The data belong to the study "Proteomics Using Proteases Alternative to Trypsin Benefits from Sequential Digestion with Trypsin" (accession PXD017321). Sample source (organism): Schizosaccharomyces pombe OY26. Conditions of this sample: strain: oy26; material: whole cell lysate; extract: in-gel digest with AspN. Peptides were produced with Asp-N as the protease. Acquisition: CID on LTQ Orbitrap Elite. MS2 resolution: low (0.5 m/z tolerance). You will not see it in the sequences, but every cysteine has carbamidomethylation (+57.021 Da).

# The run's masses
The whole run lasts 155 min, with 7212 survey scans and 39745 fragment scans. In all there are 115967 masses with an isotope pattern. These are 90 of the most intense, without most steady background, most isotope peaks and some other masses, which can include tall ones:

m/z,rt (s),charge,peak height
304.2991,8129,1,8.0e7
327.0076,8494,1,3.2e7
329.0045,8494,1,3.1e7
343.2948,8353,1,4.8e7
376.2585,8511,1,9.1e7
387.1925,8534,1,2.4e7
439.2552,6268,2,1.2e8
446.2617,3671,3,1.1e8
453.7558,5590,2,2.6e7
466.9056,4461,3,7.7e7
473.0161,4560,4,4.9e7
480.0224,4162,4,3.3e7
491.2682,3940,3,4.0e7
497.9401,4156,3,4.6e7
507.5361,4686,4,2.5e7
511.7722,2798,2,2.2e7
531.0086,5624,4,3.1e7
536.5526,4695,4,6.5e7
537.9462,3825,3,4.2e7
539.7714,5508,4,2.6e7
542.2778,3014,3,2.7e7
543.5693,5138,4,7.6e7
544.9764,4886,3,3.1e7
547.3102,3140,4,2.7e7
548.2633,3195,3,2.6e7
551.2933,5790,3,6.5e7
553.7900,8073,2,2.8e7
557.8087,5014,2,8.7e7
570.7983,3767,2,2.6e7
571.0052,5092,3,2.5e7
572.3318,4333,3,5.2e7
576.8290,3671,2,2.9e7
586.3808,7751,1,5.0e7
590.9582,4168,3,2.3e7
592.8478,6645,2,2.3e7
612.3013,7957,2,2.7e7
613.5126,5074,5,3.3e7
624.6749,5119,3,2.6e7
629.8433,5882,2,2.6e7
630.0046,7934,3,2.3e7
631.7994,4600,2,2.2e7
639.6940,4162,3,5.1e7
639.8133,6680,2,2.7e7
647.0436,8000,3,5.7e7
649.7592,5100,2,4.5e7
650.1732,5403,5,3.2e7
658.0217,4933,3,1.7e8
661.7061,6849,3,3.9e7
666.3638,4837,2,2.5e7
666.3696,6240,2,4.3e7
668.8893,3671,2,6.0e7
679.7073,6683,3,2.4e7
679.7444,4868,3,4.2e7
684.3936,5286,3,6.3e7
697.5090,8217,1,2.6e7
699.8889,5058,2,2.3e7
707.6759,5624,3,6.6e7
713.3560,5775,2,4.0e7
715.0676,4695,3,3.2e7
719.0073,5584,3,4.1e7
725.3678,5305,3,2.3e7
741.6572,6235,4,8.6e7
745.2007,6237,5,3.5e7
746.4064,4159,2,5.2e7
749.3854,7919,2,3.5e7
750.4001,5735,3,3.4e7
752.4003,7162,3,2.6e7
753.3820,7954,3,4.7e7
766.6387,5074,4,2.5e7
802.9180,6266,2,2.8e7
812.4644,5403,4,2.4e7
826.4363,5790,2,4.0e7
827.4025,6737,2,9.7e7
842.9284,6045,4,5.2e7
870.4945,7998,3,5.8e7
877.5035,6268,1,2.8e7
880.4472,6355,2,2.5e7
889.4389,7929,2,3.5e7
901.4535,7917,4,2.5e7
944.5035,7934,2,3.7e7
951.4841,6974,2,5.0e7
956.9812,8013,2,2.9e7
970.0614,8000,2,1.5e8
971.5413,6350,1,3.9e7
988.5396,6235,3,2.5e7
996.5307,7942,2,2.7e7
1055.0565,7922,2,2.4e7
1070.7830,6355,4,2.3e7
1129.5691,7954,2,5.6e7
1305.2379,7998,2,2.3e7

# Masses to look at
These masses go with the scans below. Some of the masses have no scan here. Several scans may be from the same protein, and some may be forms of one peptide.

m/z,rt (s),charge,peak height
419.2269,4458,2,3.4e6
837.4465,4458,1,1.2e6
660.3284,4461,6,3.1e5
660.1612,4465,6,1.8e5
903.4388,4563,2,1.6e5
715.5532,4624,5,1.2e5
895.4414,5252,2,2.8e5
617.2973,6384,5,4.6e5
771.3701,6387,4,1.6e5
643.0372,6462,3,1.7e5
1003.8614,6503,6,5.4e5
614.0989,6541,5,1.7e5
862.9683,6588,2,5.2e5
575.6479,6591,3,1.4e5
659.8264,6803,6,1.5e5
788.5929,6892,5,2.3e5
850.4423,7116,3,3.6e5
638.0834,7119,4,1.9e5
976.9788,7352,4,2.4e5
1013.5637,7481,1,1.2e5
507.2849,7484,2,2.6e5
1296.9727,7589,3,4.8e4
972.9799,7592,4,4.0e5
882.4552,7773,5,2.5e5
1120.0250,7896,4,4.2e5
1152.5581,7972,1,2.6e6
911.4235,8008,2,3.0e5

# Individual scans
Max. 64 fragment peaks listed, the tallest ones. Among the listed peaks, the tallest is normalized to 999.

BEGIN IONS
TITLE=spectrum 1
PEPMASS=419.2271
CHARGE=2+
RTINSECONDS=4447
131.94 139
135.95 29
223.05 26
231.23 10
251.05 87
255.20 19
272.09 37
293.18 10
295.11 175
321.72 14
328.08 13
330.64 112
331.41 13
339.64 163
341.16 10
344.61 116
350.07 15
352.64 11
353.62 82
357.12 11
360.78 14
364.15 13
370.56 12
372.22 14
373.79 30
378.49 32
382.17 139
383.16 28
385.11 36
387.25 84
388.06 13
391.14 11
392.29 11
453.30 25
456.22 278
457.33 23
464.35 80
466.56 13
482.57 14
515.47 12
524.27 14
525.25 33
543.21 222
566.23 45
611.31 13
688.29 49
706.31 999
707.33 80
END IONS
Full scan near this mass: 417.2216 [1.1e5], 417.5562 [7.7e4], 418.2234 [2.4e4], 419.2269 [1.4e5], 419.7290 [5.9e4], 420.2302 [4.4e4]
Best candidate: DRLASYL [confident, 99%]
Source protein: Keratin, type I cytoskeletal 10 (KRT10, P13645, Homo sapiens) (or a close relative), a common contaminant
Explained peaks: 131.94 y1, 135.95 imm(Y), 272.09 b2, 295.11 y2, 353.62 b6^2, 382.17 y3, 383.16 y3 iso1, 385.11 b3, 453.30 y4, 456.22 b4, 457.33 b4 iso1, 525.25 b5-H2O, 543.21 b5, 566.23 y5, 688.29 b6-H2O, 706.31 b6, 707.33 b6 iso1

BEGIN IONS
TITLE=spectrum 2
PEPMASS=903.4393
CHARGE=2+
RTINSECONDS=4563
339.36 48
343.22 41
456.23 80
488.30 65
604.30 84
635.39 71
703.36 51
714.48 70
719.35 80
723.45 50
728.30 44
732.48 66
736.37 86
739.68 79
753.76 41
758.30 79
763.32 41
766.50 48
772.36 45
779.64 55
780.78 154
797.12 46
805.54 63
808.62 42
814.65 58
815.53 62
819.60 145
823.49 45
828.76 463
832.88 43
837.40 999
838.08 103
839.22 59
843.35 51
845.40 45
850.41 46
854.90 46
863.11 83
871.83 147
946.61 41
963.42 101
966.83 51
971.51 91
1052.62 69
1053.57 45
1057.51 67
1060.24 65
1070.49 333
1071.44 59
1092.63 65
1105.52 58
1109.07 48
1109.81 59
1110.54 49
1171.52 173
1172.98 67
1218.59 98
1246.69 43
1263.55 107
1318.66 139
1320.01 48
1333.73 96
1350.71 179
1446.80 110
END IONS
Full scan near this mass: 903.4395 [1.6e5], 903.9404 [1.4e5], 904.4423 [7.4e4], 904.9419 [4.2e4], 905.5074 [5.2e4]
Best candidate: DGGLLSGNEKVTM(ox)QNLN [confident, 99%]
Source protein: Keratin, type I cytoskeletal 10 (KRT10, P13645, Homo sapiens) (or a close relative), a common contaminant
Explained peaks: 456.23 b5, 488.30 y4, 635.39 y5, 714.48 b8, 719.35 y6-NH3, 732.48 y13^2, 736.37 y6, 828.76 b16-H2O^2, 837.40 b16^2, 843.35 b9, 946.61 y8-NH3, 963.42 y8, 971.51 b10, 1052.62 b11-H2O, 1070.49 b11, 1071.44 b11 iso1, 1092.63 y9, 1171.52 b12, 1246.69 y11-NH3, 1263.55 y11, 1318.66 b13, 1333.73 y12-NH3, 1350.71 y12, 1446.80 b14

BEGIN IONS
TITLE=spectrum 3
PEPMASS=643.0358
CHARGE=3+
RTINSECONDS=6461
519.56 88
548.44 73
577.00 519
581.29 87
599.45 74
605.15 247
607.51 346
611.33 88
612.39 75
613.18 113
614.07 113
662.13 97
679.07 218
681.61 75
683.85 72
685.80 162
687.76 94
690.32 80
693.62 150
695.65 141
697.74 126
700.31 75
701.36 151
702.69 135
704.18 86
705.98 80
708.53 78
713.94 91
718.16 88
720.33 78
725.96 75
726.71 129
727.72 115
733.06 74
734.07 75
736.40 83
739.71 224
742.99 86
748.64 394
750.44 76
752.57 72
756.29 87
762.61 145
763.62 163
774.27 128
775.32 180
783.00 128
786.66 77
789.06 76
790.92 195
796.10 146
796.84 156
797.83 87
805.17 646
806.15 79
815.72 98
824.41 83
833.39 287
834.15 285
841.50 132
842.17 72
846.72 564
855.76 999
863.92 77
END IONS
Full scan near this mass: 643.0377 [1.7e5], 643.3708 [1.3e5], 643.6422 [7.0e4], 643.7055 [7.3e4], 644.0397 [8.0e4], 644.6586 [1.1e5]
Best candidate: none found

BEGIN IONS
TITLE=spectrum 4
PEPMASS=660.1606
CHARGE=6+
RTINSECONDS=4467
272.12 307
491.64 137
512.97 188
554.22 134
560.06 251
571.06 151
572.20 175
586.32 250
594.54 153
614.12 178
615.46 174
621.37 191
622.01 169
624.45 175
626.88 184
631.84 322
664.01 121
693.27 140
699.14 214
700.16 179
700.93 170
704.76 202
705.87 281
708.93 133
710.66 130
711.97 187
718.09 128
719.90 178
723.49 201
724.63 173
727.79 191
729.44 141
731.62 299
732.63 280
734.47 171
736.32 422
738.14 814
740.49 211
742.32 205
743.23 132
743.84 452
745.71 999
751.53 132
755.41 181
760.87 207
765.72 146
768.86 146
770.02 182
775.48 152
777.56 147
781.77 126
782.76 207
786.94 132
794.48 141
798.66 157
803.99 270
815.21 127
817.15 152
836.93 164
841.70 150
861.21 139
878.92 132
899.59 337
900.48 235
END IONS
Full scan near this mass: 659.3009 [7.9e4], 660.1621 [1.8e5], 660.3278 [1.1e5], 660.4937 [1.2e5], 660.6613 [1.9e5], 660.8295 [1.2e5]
Best candidate: DKVRALEESNYELEGKIKEWYEKHGNSHQGEPR [leaning, 80%]; or other [doubtful, 20%]
Source protein: Keratin, type I cytoskeletal 10 (KRT10, P13645, Homo sapiens) (or a close relative), a common contaminant, if the peptide is right
Explained peaks: 272.12 y2, 586.32 y5, 718.09 b12^2, 723.49 y6, 794.48 b7-H2O

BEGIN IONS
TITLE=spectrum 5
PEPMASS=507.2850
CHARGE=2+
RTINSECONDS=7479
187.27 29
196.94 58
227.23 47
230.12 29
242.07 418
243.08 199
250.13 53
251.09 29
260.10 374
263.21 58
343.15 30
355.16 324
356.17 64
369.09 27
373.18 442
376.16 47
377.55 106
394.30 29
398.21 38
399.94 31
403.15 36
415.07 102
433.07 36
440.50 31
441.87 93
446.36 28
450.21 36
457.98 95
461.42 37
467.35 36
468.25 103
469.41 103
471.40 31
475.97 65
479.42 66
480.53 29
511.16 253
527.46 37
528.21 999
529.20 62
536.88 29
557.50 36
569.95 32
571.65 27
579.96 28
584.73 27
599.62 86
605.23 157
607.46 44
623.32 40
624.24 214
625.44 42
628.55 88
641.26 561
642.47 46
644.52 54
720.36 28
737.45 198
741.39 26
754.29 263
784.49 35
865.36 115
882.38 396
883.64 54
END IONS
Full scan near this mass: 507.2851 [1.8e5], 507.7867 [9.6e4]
Best candidate: DNANILLQI [confident, 99%]
Source protein: Keratin, type I cytoskeletal 10 (KRT10, P13645, Homo sapiens) (or a close relative), a common contaminant
Explained peaks: 230.12 b2, 242.07 y2-H2O, 260.10 y2, 355.16 y3-H2O, 373.18 y3, 415.07 b4, 468.25 y4-H2O, 511.16 b5-NH3, 528.21 b5, 529.20 b5 iso1, 623.32 b6-H2O, 624.24 b6-NH3, 625.44 b6-NH3 iso1, 641.26 b6, 754.29 b7, 784.49 y7, 865.36 b8-NH3, 882.38 b8

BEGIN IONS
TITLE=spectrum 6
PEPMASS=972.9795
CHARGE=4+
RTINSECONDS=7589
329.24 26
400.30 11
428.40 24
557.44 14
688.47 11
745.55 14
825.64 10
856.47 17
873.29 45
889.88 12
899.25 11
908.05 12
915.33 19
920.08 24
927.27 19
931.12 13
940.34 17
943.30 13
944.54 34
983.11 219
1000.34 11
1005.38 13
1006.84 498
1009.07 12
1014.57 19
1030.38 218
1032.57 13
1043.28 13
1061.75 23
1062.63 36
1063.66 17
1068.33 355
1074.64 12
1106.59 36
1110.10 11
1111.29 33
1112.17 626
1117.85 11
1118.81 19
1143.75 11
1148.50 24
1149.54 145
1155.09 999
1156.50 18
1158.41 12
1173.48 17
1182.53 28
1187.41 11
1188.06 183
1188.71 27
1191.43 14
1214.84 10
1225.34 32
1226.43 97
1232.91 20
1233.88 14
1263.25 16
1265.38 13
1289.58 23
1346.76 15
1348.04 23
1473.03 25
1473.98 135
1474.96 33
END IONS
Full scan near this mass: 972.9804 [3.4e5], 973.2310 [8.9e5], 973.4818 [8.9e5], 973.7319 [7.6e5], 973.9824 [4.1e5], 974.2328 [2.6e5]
Best candidate: DVNVEMNAAPGVDLTQLLNNMRSQYEQLAEQNRK [fairly confident, 90%]
Source protein: Keratin, type I cytoskeletal 10 (KRT10, P13645, Homo sapiens) (or a close relative), a common contaminant
Explained peaks: 329.24 b3, 428.40 b4, 873.29 b8, 944.54 b9, 1061.75 y17^2, 1068.33 y28^3, 1182.53 y19^2, 1188.06 y31^3, 1232.91 y20^2, 1289.58 y21^2

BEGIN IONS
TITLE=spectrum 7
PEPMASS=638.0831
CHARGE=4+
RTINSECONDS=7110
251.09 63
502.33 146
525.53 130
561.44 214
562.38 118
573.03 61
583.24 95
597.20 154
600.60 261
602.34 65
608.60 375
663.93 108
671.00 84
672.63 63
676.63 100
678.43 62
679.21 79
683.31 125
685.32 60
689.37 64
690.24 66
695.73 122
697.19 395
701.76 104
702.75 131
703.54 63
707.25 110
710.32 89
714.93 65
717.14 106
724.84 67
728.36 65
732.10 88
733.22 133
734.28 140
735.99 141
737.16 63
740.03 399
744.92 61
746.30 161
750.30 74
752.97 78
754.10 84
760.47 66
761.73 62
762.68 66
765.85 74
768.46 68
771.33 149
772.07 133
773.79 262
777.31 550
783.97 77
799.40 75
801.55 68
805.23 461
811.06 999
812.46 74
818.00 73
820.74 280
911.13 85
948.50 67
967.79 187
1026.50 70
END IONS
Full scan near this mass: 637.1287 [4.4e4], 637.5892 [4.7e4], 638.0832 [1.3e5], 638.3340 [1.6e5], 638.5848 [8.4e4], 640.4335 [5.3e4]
Best candidate: DYSKYYKTIDDLKNQILNLTT [fairly confident, 95%]
Source protein: Keratin, type I cytoskeletal 10 (KRT10, P13645, Homo sapiens) (or a close relative), a common contaminant
Explained peaks: 251.09 a2, 525.53 b8^2, 561.44 y5, 663.93 b16^3, 697.19 b11^2, 701.76 b17^3, 777.31 b19^3, 801.55 y14^2, 811.06 b20^3, 948.50 b7, 1026.50 y9-H2O

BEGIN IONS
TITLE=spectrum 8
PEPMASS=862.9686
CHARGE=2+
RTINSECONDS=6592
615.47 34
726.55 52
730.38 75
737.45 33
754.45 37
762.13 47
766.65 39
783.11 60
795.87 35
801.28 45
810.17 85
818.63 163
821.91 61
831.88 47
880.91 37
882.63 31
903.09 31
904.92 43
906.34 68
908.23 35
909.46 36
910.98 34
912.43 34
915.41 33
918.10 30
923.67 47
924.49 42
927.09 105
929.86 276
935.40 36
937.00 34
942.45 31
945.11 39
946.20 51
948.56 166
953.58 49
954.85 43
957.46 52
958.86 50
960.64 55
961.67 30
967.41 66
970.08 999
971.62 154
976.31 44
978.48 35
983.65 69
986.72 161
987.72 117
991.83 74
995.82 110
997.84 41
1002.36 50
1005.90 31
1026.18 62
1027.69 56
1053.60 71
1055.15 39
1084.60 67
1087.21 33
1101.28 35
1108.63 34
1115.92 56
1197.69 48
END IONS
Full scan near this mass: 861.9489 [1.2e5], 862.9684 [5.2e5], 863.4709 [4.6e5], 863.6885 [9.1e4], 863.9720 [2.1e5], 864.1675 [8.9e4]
Compared with scan 5, this peptide measures about 711.37 Da heavier. Recurring here: scan 5's b7 and b8. Shifted by that mass: that scan's y2 to 971.62 (y9 here), y3 to 1084.60 (y10 here).
Best candidate: DNANILLQIDNARLAA [confident, 99%]
Source protein: Keratin, type I cytoskeletal 10 (KRT10, P13645, Homo sapiens) (or a close relative), a common contaminant
Explained peaks: 615.47 y6, 730.38 y7, 737.45 b7-NH3, 754.45 b7, 818.63 b15^2, 882.63 b8, 953.58 y9-H2O, 971.62 y9, 995.82 b9, 1084.60 y10, 1197.69 y11

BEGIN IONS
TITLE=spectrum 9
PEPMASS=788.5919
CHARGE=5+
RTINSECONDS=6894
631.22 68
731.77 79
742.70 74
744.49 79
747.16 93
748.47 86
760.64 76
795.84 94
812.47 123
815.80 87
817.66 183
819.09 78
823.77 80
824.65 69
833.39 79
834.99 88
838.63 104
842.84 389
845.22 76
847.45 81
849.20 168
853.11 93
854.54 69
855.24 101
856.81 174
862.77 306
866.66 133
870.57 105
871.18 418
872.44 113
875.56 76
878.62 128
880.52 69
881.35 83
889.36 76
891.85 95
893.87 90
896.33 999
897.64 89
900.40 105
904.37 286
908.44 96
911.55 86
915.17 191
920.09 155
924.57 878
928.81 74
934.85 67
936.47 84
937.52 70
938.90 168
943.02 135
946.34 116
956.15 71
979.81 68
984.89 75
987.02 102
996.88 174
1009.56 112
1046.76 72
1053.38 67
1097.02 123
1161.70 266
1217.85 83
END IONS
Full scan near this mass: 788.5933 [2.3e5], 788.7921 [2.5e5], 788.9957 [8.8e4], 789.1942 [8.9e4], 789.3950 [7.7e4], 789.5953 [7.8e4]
Best candidate: DELTLTKADLEM(ox)QIESLTEELAYLKKN(deam)HEEEMK [tentative, 55%]; or DELTLTKADLEM(ox)QIESLTEELAYLKKNHEEEMK as its M+1 isotope [doubtful, 25%]; or other [doubtful, 20%]
The 1 Da shift has two readings: isotope or deamidation.
Source protein: Keratin, type I cytoskeletal 10 (KRT10, P13645, Homo sapiens) (or a close relative), a common contaminant, if the peptide is right
Explained peaks (top candidate): 817.66 y13^2, 854.54 b8-H2O, 872.44 b8, 996.88 y16^2, 1097.02 y18^2, 1161.70 y19^2

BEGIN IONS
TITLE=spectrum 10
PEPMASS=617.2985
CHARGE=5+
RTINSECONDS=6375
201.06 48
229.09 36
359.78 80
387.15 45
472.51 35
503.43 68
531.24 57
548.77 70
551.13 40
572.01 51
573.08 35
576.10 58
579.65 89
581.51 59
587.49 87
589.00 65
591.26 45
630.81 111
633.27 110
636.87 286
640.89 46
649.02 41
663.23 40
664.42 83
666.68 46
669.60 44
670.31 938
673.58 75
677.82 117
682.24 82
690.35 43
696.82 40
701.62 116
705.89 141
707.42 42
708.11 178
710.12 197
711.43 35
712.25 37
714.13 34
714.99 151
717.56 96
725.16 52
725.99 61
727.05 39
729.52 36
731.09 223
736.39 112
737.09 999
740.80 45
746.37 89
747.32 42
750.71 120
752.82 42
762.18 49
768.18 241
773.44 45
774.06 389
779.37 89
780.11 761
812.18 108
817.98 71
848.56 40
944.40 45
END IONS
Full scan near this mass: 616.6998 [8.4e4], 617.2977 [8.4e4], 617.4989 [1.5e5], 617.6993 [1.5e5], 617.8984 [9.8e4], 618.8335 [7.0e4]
Best candidate: DLEM(ox)QIESLTEELAYLKKNHEEEM(ox)K [fairly confident, 90%]
Source protein: Keratin, type I cytoskeletal 10 (KRT10, P13645, Homo sapiens) (or a close relative), a common contaminant
Explained peaks: 201.06 a2, 229.09 b2, 633.27 b5, 663.23 y5-H2O, 670.31 y16^3, 737.09 y18^3, 746.37 b6, 747.32 b6 iso1, 774.06 b13^2 or y19-H2O^3, 780.11 y19^3, 944.40 b8-H2O

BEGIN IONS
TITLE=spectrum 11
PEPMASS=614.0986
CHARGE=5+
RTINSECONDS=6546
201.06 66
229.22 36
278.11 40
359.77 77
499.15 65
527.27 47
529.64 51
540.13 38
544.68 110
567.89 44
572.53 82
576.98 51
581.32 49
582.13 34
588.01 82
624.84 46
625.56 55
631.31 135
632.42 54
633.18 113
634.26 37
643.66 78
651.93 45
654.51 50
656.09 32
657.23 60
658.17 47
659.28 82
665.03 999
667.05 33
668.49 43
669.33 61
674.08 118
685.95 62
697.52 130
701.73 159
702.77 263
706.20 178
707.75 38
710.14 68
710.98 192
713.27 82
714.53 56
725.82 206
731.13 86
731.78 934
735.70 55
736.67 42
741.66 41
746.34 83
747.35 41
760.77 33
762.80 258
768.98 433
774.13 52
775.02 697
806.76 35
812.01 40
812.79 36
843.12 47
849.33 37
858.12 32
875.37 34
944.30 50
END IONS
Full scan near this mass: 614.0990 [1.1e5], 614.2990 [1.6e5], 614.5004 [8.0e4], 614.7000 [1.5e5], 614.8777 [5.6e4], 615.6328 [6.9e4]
Compared with scan 10, the neutral mass is about 16.00 Da lighter. The peaks in common include scan 10's b5 and b6. Shifted by that mass, divided by the ion's charge: that scan's y18^3 to 731.78.
Best candidate: DLEM(ox)QIESLTEELAYLKKNHEEEMK [confident, 99%]
Source protein: Keratin, type I cytoskeletal 10 (KRT10, P13645, Homo sapiens) (or a close relative), a common contaminant
Explained peaks: 201.06 a2, 278.11 y2, 588.01 y14^3, 631.31 y15^3, 633.18 b5, 634.26 b5 iso1, 665.03 y5, 731.78 y18^3, 746.34 b6, 747.35 b6 iso1, 875.37 b7

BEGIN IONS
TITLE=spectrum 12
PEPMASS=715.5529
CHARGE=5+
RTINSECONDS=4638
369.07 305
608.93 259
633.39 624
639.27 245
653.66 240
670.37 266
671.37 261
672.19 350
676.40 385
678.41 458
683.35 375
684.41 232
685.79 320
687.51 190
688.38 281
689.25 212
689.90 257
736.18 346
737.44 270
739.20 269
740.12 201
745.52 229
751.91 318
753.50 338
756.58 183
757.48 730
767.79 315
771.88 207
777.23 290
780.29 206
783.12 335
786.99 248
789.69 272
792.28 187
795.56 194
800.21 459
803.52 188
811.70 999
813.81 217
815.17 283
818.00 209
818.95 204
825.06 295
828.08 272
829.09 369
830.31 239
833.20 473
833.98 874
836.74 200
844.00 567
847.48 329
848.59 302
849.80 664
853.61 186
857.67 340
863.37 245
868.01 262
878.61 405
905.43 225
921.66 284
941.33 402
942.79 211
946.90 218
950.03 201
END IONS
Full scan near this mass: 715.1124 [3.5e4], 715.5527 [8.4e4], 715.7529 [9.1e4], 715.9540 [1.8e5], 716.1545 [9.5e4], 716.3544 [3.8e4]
Best candidate: DKVRALEESNYELEGKIKEWYEKHGNSHQG [fairly confident, 90%]
Source protein: Keratin, type I cytoskeletal 10 (KRT10, P13645, Homo sapiens) (or a close relative), a common contaminant
Explained peaks: 633.39 y16^3, 676.40 y17^3, 683.35 b6, 736.18 y7, 878.61 y22^3, 941.33 b8

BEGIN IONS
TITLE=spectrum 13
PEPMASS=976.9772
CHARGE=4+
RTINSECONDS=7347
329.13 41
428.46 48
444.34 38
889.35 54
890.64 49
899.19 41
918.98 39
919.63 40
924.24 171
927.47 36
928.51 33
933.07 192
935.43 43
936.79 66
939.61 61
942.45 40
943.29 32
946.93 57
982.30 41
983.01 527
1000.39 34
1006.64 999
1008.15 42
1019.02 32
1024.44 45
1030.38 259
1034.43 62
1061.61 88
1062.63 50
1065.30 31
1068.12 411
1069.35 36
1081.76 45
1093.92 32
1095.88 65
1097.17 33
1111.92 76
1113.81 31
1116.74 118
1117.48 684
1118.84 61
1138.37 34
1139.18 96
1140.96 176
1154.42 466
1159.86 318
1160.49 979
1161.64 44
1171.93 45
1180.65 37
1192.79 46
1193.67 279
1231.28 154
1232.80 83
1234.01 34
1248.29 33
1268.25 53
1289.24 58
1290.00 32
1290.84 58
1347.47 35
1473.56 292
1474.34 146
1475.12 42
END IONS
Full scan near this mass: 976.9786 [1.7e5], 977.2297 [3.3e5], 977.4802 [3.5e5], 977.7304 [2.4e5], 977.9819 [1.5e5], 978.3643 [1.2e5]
Compared with scan 6, the neutral mass is about 15.99 Da heavier. Recurring here: that scan's b3, y17^2, y20^2, y21^2 and y28^3. Shifted by that mass: that scan's b8 to 889.35.
Best candidate: DVNVEM(ox)NAAPGVDLTQLLNNMRSQYEQLAEQNRK [fairly confident, 90%]
Source protein: Keratin, type I cytoskeletal 10 (KRT10, P13645, Homo sapiens) (or a close relative), a common contaminant
Explained peaks: 329.13 b3, 889.35 b8, 942.45 b9-H2O, 1061.61 y17^2, 1068.12 y28^3, 1159.86 y30^3, 1231.28 y32^3, 1232.80 y20^2, 1289.24 y21^2, 1473.56 y25^2

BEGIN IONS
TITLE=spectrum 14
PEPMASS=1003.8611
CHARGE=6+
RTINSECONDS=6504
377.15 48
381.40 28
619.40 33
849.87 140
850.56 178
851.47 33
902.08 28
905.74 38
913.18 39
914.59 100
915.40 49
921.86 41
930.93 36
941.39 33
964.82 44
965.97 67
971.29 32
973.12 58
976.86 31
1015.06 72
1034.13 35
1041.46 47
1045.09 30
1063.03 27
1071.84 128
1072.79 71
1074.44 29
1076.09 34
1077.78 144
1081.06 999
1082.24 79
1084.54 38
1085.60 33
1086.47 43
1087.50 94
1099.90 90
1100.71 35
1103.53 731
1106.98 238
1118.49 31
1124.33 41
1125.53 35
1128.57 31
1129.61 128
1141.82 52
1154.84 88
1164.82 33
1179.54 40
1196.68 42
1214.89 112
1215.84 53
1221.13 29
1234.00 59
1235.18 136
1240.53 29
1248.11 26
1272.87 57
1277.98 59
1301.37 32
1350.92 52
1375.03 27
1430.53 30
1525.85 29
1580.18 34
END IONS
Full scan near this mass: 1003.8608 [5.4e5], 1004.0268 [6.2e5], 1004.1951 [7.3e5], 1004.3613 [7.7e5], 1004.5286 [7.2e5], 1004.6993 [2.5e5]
Best candidate: no reliable match

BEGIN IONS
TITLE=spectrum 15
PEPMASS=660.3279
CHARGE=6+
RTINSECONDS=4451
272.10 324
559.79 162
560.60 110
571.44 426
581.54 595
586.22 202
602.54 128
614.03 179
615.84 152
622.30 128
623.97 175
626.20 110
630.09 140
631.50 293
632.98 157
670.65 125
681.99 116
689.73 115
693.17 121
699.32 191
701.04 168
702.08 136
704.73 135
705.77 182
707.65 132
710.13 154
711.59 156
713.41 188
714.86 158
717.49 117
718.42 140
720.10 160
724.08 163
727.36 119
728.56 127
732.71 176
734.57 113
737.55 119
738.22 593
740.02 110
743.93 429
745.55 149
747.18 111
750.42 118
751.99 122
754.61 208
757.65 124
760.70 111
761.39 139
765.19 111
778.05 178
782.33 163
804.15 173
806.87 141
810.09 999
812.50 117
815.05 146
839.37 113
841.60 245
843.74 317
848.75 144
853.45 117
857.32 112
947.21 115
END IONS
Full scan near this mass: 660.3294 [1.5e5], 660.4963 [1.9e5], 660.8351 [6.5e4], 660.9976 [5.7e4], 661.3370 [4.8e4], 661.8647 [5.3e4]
Best candidate: DKVRALEESNYELEGKIKEWYEKHGNSHQGEPR as its M+1 isotope [leaning, 75%]; or DKVRALEESN(deam)YELEGKIKEWYEKHGNSHQGEPR [doubtful, 15%]
The 1 Da shift has two readings: isotope or deamidation.
Source protein: Keratin, type I cytoskeletal 10 (KRT10, P13645, Homo sapiens) (or a close relative), a common contaminant
Explained peaks (top candidate): 272.10 y2, 586.22 y5, 810.09 y7, 812.50 b7

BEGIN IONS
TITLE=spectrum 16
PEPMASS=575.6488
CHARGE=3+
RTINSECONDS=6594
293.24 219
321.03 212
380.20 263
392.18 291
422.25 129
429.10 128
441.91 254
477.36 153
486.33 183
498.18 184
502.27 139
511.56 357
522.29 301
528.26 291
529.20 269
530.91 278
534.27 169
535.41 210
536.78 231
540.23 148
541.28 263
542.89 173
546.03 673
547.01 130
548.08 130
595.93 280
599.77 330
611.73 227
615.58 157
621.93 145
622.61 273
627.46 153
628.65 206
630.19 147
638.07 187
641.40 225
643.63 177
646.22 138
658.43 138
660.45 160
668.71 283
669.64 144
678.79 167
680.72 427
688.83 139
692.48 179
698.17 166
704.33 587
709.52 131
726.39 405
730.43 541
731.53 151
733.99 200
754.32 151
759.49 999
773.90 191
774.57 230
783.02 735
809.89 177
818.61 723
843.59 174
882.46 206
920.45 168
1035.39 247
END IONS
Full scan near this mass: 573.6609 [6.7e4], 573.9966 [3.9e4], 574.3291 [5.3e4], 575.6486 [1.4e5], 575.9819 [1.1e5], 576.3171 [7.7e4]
Same neutral mass as scan 8, in a different charge state and at about the same time. Shared peaks include that scan's b7, b8, b15^2 and y7.
Best candidate: DNANILLQIDNARLAA [confident, 99%]
Source protein: Keratin, type I cytoskeletal 10 (KRT10, P13645, Homo sapiens) (or a close relative), a common contaminant
Explained peaks: 422.25 y8^2, 441.91 b8^2, 486.33 y9^2, 498.18 b9^2, 528.26 b5, 542.89 y10^2, 599.77 y11^2, 641.40 b6, 726.39 b13^2, 730.43 y7, 731.53 y7 iso1, 754.32 b7, 783.02 b14^2, 818.61 b15^2, 843.59 y8, 882.46 b8

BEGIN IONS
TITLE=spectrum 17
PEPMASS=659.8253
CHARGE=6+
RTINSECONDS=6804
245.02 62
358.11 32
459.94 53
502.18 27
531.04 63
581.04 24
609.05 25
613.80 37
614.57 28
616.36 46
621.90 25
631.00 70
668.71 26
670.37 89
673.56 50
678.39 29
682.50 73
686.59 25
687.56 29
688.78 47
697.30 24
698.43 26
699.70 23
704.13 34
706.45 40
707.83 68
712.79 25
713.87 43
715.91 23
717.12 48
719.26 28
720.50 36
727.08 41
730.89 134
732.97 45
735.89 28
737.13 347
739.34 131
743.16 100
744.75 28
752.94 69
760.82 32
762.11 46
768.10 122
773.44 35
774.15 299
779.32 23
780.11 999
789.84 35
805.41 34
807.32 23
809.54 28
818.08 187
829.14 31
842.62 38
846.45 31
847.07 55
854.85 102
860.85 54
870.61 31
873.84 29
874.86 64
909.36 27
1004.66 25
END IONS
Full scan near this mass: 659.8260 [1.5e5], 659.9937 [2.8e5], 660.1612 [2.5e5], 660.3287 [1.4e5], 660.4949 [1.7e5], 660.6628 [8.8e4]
Relative to scan 10, the neutral mass is about 871.45 Da heavier. Shared peaks include scan 10's y16^3, y18^3 and y19^3.
Best candidate: DELTLTKADLEM(ox)QIESLTEELAYLKKNHEEEM(ox)K [fairly confident, 90%]
Source protein: Keratin, type I cytoskeletal 10 (KRT10, P13645, Homo sapiens) (or a close relative), a common contaminant
Explained peaks: 245.02 b2, 358.11 b3, 670.37 y16^3, 730.89 y18-H2O^3, 737.13 y18^3, 774.15 y19-NH3^3 or y19-H2O^3, 780.11 y19^3, 818.08 y6

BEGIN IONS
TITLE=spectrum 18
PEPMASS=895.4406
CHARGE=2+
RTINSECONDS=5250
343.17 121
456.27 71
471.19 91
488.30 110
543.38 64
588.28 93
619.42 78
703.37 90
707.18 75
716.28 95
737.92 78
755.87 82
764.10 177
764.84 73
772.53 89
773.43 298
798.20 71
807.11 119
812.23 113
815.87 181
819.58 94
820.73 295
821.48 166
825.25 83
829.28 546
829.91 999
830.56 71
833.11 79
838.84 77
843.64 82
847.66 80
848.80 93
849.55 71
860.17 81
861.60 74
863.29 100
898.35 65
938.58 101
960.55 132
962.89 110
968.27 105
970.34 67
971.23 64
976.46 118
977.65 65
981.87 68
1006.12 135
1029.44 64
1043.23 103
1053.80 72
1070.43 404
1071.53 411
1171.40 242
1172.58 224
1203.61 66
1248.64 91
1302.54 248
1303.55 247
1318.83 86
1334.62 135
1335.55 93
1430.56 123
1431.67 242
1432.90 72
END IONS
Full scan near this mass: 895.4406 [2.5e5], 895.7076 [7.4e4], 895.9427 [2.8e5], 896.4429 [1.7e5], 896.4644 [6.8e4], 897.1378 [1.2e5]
Compared with scan 2, this peptide measures about 16.00 Da lighter. The peaks in common include that scan's b5, b11, b12 and y4. Moved by the same mass: scan 2's b13 to 1302.54, b14 to 1430.56, y5 to 619.42, y12 to 1334.62.
Best candidate: DGGLLSGNEKVTMQNLN [confident, 99%]
Source protein: Keratin, type I cytoskeletal 10 (KRT10, P13645, Homo sapiens) (or a close relative), a common contaminant
Explained peaks: 343.17 b4, 456.27 b5, 471.19 y4-NH3, 488.30 y4, 543.38 b6, 619.42 y5, 825.25 b9-H2O, 829.91 b16^2, 1070.43 b11, 1171.40 b12, 1172.58 b12 iso1, 1302.54 b13, 1303.55 b13 iso1, 1334.62 y12, 1335.55 y12 iso1, 1430.56 b14

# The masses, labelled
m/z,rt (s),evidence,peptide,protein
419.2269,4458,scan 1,DRLASYL,"KRT10 of Homo sapiens (or a close relative), a contaminant"
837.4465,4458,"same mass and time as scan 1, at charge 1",DRLASYL,"KRT10 of Homo sapiens (or a close relative), a contaminant"
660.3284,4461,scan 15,DKVRALEESNYELEGKIKEWYEKHGNSHQGEPR as its M+1 isotope (uncertain),"KRT10 of Homo sapiens (or a close relative), a contaminant"
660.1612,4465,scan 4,DKVRALEESNYELEGKIKEWYEKHGNSHQGEPR (uncertain),"KRT10 of Homo sapiens (or a close relative), a contaminant, if the peptide is right"
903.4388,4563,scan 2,DGGLLSGNEKVTM(ox)QNLN,"KRT10 of Homo sapiens (or a close relative), a contaminant"
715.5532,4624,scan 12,DKVRALEESNYELEGKIKEWYEKHGNSHQG,"KRT10 of Homo sapiens (or a close relative), a contaminant"
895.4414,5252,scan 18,DGGLLSGNEKVTMQNLN,"KRT10 of Homo sapiens (or a close relative), a contaminant"
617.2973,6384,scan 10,DLEM(ox)QIESLTEELAYLKKNHEEEM(ox)K,"KRT10 of Homo sapiens (or a close relative), a contaminant"
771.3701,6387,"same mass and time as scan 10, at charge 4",DLEM(ox)QIESLTEELAYLKKNHEEEM(ox)K,"KRT10 of Homo sapiens (or a close relative), a contaminant"
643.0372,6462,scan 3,not assigned,-
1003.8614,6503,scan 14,not assigned,-
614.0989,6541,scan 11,DLEM(ox)QIESLTEELAYLKKNHEEEMK,"KRT10 of Homo sapiens (or a close relative), a contaminant"
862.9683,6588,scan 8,DNANILLQIDNARLAA,"KRT10 of Homo sapiens (or a close relative), a contaminant"
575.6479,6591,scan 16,DNANILLQIDNARLAA,"KRT10 of Homo sapiens (or a close relative), a contaminant"
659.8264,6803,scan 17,DELTLTKADLEM(ox)QIESLTEELAYLKKNHEEEM(ox)K,"KRT10 of Homo sapiens (or a close relative), a contaminant"
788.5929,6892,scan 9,DELTLTKADLEM(ox)QIESLTEELAYLKKN(deam)HEEEMK (uncertain),"KRT10 of Homo sapiens (or a close relative), a contaminant, if the peptide is right"
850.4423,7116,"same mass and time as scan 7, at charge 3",DYSKYYKTIDDLKNQILNLTT,"KRT10 of Homo sapiens (or a close relative), a contaminant"
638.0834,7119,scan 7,DYSKYYKTIDDLKNQILNLTT,"KRT10 of Homo sapiens (or a close relative), a contaminant"
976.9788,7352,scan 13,DVNVEM(ox)NAAPGVDLTQLLNNMRSQYEQLAEQNRK,"KRT10 of Homo sapiens (or a close relative), a contaminant"
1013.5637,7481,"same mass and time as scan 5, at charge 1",DNANILLQI,"KRT10 of Homo sapiens (or a close relative), a contaminant"
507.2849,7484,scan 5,DNANILLQI,"KRT10 of Homo sapiens (or a close relative), a contaminant"
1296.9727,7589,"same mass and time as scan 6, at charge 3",DVNVEMNAAPGVDLTQLLNNMRSQYEQLAEQNRK,"KRT10 of Homo sapiens (or a close relative), a contaminant"
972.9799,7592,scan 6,DVNVEMNAAPGVDLTQLLNNMRSQYEQLAEQNRK,"KRT10 of Homo sapiens (or a close relative), a contaminant"
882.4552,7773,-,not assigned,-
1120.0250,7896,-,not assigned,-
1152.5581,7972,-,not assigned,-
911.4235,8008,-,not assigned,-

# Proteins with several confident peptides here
- Scans 1, 2, 5, 6, 7, 8, 10, 11, 12, 13, 15, 16, 17 and 18: 10 peptides of Keratin, type I cytoskeletal 10 (KRT10, P13645, Homo sapiens), a common contaminant. These scans cover residues 138-231, 260-292 and 301-334 of its 584 residues. Scans 4 and 9 may belong here too.